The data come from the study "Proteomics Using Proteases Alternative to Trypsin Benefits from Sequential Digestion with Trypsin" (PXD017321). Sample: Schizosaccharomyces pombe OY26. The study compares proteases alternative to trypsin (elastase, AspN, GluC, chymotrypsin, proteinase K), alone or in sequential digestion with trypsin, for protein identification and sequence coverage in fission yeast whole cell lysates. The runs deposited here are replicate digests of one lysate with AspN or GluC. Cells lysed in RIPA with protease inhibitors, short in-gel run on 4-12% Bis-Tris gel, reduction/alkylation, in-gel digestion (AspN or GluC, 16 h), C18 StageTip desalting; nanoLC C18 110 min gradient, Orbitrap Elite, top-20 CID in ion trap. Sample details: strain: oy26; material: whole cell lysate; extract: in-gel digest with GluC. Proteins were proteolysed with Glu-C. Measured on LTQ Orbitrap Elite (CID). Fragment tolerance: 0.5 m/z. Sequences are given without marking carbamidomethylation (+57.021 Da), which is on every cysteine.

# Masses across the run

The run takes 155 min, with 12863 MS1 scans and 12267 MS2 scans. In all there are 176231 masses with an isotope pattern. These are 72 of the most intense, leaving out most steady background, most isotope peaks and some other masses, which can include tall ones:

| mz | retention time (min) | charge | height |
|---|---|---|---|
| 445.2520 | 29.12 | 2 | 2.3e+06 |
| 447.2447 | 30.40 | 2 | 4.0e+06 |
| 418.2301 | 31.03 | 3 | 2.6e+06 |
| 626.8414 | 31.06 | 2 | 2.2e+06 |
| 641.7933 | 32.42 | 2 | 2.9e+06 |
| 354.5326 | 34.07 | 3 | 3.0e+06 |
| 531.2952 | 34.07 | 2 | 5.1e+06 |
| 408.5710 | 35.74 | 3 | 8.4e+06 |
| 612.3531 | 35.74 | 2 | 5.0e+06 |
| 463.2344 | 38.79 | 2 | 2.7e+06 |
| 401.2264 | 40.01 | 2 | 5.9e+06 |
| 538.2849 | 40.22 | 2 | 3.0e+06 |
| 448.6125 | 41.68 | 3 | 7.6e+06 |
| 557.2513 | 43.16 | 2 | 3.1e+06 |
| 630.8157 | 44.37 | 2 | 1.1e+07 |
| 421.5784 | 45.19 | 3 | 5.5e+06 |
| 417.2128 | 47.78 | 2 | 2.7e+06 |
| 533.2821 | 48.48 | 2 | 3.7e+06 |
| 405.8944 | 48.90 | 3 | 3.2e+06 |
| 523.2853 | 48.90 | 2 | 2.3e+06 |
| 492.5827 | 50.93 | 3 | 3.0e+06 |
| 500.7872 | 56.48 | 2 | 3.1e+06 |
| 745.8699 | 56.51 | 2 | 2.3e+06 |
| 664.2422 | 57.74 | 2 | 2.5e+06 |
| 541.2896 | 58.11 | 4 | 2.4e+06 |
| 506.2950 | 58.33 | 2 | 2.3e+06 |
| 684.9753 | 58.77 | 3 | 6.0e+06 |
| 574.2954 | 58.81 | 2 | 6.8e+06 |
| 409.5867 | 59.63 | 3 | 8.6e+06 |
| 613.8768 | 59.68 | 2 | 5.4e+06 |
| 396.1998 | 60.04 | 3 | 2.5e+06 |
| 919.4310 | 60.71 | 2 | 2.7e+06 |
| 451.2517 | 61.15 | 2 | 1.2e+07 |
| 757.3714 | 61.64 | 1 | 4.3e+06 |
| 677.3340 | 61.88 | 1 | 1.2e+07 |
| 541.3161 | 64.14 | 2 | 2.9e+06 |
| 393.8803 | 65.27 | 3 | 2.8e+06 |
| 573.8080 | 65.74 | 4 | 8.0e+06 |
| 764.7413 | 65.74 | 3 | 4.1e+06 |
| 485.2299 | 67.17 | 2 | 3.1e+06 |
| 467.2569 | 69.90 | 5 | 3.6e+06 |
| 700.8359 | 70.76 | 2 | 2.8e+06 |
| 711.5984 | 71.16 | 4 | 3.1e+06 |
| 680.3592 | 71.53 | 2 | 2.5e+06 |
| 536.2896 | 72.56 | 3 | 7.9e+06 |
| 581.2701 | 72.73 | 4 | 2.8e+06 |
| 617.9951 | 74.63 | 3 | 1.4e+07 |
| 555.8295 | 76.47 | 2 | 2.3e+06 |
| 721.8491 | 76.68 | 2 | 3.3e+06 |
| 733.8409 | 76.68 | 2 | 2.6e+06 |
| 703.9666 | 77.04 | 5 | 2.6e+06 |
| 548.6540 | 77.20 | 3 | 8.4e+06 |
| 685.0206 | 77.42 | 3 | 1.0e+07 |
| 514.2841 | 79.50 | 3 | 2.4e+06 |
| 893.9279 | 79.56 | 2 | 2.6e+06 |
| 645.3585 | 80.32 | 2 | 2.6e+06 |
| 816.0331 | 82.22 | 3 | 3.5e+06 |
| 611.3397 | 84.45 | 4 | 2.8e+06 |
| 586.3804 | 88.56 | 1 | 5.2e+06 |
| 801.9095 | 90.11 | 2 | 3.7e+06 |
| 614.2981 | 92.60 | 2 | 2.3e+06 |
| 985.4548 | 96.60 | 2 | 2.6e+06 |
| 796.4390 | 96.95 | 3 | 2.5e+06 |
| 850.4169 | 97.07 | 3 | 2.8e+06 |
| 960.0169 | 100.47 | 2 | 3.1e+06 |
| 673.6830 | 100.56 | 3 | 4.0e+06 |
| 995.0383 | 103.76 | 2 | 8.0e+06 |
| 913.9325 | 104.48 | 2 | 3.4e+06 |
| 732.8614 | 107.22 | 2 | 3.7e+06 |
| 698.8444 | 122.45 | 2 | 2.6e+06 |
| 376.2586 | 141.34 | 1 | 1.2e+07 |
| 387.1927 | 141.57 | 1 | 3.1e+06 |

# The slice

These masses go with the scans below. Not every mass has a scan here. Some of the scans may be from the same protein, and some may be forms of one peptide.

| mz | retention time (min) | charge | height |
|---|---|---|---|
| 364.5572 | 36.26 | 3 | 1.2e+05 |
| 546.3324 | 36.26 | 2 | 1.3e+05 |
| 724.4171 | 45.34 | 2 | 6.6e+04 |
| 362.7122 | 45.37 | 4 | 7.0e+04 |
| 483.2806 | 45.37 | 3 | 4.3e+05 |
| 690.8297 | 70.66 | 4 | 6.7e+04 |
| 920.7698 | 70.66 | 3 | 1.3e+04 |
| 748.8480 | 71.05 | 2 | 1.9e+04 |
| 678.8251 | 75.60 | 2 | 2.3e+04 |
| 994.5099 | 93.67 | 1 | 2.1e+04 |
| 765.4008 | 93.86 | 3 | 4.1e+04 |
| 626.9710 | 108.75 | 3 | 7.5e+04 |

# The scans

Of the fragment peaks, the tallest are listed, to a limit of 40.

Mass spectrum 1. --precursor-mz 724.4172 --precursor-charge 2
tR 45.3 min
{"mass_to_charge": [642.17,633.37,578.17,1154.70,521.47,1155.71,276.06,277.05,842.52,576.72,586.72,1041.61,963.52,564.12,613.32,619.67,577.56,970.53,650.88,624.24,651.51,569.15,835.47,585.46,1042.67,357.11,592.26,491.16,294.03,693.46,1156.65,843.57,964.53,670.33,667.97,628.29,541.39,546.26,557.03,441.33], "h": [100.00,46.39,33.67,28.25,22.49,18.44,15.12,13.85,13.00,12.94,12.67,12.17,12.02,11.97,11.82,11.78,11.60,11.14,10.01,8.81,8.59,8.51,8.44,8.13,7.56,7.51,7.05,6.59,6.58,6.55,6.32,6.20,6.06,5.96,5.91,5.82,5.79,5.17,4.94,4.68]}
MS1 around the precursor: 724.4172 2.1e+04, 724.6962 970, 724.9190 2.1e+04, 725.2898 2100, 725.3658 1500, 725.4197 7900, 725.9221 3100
Candidate sequences: {"LGGEKKTKGAAIQF": "99%"}
Assigned peaks: 294.03 y2; 835.47 y8; 963.52 y9; 546.26 y10++; 667.97 y13++; 357.11 b4; 613.32 b6; 842.52 b8; 970.53 b10; 1041.61 b11; 521.47 b11++; 1154.70 b12; 578.17 b12++; 642.17 b13++; 276.06 y2-H2O; 585.46 a6; 843.57 b8 iso1; 964.53 y9 iso1; 1042.67 b11 iso1; 1155.71 b12 iso1

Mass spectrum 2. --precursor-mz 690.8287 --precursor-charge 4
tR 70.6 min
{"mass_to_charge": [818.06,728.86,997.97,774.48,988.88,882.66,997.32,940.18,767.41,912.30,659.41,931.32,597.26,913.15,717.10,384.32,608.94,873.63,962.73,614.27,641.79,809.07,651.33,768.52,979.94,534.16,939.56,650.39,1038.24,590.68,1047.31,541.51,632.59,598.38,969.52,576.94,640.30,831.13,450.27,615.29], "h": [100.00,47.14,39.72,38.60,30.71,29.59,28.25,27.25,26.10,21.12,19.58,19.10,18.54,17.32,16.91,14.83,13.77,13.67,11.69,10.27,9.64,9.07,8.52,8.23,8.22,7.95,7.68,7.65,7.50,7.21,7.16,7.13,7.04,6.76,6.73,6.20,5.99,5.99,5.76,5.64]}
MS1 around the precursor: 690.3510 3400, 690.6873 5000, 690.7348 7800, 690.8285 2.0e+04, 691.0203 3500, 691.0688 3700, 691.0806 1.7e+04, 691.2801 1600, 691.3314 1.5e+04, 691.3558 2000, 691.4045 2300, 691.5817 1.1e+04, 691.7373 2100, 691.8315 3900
Candidate sequences: {"HQALFAVDDESDDDASTLATSKQKPA": "90%"}
Assigned peaks: 659.41 y13++; 717.10 y14++; 774.48 y15++; 818.06 y16++; 940.18 y18++; 1047.31 y20++; 450.27 b4; 597.26 b5; 767.41 b7; 384.32 b7++; 873.63 y17-H2O++; 651.33 b6-NH3; 969.52 a9; 809.07 y16-H2O++ or y23+++; 882.66 y17++ or b8; 997.32 b9 or y19++; 598.38 b5 iso1; 768.52 b7 iso1

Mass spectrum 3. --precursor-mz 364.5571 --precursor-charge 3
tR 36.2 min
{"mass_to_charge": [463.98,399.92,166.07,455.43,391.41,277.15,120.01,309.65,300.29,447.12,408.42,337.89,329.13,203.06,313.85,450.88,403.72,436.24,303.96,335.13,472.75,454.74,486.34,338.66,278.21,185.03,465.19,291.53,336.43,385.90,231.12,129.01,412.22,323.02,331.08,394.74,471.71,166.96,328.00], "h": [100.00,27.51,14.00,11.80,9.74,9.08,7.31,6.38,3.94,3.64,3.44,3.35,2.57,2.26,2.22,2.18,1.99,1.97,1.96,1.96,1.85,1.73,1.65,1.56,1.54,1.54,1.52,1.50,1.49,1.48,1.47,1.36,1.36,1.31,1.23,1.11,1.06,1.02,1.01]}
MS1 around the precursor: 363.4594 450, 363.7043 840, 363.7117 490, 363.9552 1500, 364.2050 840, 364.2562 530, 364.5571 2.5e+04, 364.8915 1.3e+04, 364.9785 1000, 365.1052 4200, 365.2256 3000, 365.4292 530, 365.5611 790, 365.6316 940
Candidate sequences: {"KKTKGAAIQF": "90%"}
Assigned peaks: 166.07 y1; 399.92 b8++; 463.98 b9++; 277.15 y2-NH3; 120.01 imm F

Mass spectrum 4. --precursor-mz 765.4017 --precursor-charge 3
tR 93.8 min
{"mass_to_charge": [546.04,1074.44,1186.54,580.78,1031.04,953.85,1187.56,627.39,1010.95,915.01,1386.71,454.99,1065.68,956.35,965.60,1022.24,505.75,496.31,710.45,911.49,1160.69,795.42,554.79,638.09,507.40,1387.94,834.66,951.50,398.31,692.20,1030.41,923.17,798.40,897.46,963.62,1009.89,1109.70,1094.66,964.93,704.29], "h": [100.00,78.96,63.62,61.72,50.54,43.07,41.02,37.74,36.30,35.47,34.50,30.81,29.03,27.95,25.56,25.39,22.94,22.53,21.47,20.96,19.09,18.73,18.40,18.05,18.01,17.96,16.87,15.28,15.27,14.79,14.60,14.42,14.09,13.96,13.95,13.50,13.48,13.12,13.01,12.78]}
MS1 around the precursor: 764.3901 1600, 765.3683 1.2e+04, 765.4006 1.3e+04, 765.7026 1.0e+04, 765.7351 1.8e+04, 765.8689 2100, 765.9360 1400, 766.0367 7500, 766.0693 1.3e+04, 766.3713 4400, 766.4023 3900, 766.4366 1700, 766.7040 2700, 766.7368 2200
Candidate sequences: none found

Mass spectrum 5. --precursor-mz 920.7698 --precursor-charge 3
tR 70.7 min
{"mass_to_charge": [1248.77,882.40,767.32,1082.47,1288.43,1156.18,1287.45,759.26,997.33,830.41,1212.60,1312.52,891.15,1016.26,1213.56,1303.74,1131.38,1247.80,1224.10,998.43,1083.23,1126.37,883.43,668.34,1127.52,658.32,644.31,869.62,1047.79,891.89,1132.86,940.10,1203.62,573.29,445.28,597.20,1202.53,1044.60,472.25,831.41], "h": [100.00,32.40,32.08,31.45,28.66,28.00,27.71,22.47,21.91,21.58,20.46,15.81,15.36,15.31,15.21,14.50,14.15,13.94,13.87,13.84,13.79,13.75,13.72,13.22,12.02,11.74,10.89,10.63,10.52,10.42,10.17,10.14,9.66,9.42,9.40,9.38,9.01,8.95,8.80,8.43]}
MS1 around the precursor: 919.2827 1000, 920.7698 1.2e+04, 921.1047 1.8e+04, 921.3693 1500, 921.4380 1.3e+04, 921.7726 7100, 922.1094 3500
The same neutral mass as scan 2, in a different charge state and at about the same time. Shared peaks include that scan's b5, b7 and y18++.
Candidate sequences: {"HQALFAVDDESDDDASTLATSKQKPA": "99%"}
Assigned peaks: 658.32 y6; 759.26 y7; 830.41 y8; 1044.60 y10; 1131.38 y11; 1202.53 y12; 940.10 y18++; 1082.47 y21++; 1156.18 y22++; 1212.60 y23++; 1312.52 y25++; 597.20 b5; 668.34 b6; 767.32 b7; 1126.37 b10; 1287.45 b24++; 891.15 b25+++; 1203.62 y23-H2O++; 472.25 y9++ or y14-H2O+++; 882.40 b8 or y17++; 997.33 b9 or y19++; 831.41 y8 iso1; 1127.52 b10 iso1

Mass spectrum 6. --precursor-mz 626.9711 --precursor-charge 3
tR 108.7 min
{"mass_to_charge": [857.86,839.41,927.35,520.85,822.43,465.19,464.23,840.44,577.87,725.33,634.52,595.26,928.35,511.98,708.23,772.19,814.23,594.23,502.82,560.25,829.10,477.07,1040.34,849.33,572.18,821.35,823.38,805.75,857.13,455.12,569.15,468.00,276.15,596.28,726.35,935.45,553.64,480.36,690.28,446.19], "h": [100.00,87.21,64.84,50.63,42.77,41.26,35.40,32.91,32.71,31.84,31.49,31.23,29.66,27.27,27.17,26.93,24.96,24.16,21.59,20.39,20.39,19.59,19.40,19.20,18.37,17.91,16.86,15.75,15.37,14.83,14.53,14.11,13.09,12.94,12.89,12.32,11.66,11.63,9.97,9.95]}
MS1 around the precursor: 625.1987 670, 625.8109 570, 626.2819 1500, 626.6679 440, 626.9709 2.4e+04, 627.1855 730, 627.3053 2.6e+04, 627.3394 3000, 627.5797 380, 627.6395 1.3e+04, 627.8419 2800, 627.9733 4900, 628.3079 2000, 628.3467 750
Candidate sequences: {"NHDSSTN(+0.98)GLINLFKNGF": "75%", "N(+0.98)HDSSTNGLINLFKNGF": "10%"}
Same sequence; the site is what is uncertain.
Assigned peaks, assuming the first: 465.19 y4; 725.33 y6; 839.41 y7; 477.07 y8++; 814.23 b8; 927.35 b9; 464.23 b9++; 1040.34 b10; 520.85 b10++; 577.87 b11++; 634.52 b12++; 772.19 b14++; 829.10 b15++; 857.86 b16++; 572.18 b16+++; 594.23 y5-H2O; 595.26 y5-NH3; 821.35 y7-H2O; 935.45 y8-NH3; 455.12 b9-H2O++; 708.23 b13++ or y6-NH3; 596.28 y5-NH3 iso1; 726.35 y6 iso1; 840.44 y7 iso1; 928.35 b9 iso1

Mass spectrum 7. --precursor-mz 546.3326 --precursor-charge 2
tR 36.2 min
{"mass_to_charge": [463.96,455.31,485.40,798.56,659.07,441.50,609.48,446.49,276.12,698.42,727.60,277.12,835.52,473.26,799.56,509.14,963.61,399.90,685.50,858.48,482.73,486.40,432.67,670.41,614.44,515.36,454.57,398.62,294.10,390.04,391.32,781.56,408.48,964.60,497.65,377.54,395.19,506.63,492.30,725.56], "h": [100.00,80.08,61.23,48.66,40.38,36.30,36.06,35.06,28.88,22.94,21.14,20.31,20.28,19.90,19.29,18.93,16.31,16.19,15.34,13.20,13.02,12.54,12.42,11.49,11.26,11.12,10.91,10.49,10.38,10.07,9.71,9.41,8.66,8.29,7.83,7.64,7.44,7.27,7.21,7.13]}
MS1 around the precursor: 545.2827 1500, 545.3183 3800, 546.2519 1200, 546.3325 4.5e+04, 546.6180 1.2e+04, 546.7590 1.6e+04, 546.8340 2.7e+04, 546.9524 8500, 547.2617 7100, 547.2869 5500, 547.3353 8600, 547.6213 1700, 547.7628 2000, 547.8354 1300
Compared with scan 1, this peptide measures about 356.17 Da lighter. Shared peaks include scan 1's y2, y8 and y9. Moved by the same mass, divided by the ion's charge: that scan's b8 to 486.40 (b4 here), b10 to 614.44 (b6 here), b11 to 685.50 (b7 here), b12 to 798.56 (b8 here), b12++ to 399.90 (b8++ here).
Candidate sequences: {"KKTKGAAIQF": "98%"}
Assigned peaks: 294.10 y2; 835.52 y8; 963.61 y9; 486.40 b4; 614.44 b6; 685.50 b7; 798.56 b8; 399.90 b8++; 463.96 b9++; 276.12 y2-H2O; 781.56 b8-NH3; 799.56 b8 iso1; 964.60 y9 iso1

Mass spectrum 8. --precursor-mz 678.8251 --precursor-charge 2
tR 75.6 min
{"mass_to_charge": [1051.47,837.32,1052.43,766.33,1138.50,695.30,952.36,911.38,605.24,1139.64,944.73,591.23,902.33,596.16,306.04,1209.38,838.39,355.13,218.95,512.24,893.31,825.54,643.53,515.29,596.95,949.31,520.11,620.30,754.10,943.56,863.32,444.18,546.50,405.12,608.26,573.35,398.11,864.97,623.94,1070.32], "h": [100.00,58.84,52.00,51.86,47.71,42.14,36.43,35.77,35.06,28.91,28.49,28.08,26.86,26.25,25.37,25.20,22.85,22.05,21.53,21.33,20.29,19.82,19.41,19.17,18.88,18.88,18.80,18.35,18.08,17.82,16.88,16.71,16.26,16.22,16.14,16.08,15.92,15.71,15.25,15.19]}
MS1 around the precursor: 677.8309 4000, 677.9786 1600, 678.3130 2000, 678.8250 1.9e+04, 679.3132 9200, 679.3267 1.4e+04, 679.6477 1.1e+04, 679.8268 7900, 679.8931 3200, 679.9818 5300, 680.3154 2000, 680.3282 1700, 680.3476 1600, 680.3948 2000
Candidate sequences: {"ASKFGGFAADVSAE": "99%"}
Assigned peaks: 218.95 y2; 306.04 y3; 405.12 y4; 520.11 y5; 591.23 y6; 1070.32 y11; 643.53 y13++; 695.30 b7; 766.33 b8; 837.32 b9; 952.36 b10; 1051.47 b11; 1138.50 b12; 1209.38 b13; 605.24 b13++; 838.39 b9 iso1; 1052.43 b11 iso1; 1139.64 b12 iso1

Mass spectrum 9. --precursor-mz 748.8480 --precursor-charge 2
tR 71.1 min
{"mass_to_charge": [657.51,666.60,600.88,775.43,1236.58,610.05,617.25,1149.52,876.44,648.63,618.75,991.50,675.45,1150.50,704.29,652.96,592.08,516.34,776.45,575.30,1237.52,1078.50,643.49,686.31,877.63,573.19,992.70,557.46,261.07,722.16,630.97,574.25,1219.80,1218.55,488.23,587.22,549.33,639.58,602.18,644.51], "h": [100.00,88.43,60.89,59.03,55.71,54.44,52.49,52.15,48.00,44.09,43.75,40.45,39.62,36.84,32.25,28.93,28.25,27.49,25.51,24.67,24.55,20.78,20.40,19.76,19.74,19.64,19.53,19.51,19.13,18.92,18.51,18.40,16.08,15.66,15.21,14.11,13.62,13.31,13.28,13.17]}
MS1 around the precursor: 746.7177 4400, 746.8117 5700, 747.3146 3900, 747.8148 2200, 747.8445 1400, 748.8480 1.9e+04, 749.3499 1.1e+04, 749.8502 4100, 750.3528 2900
Candidate sequences: {"MRDLTSATDSASLE": "99%"}
Assigned peaks: 261.07 y2; 516.34 b4; 617.25 b5; 704.29 b6; 775.43 b7; 876.44 b8; 991.50 b9; 1078.50 b10; 1149.52 b11; 575.30 b11++; 1236.58 b12; 618.75 b12++; 675.45 b13++; 686.31 b6-H2O; 1218.55 b12-H2O; 488.23 a4 or y5-H2O; 776.45 b7 iso1; 877.63 b8 iso1; 992.70 b9 iso1; 1150.50 b11 iso1; 1237.52 b12 iso1

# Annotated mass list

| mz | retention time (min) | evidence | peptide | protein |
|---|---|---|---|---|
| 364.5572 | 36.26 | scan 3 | KKTKGAAIQF | rpl42 |
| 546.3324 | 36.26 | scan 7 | KKTKGAAIQF | rpl42 |
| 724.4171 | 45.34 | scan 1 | LGGEKKTKGAAIQF | rpl42 |
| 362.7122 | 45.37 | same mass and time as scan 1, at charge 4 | LGGEKKTKGAAIQF | rpl42 |
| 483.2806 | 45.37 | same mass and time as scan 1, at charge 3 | LGGEKKTKGAAIQF | rpl42 |
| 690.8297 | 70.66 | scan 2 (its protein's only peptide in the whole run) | HQALFAVDDESDDDASTLATSKQKPA | SPAC26H5.07c (rests on one peptide) |
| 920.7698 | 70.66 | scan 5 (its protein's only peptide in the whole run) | HQALFAVDDESDDDASTLATSKQKPA | SPAC26H5.07c (rests on one peptide) |
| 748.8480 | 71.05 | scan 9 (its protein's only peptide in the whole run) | MRDLTSATDSASLE | ubp3 (rests on one peptide) |
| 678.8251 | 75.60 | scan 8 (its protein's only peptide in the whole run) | ASKFGGFAADVSAE | sfh1 (rests on one peptide) |
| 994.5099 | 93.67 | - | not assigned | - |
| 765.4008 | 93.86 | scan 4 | not assigned | - |
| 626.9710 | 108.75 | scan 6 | NHDSSTN(+0.98)GLINLFKNGF (site uncertain) | pgi1 |

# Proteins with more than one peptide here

- Scans 1, 3 and 7: 2 peptides of Large ribosomal subunit protein eL42 (rpl42, Q9UTI8). These scans cover residues 93-106 of its 106 residues.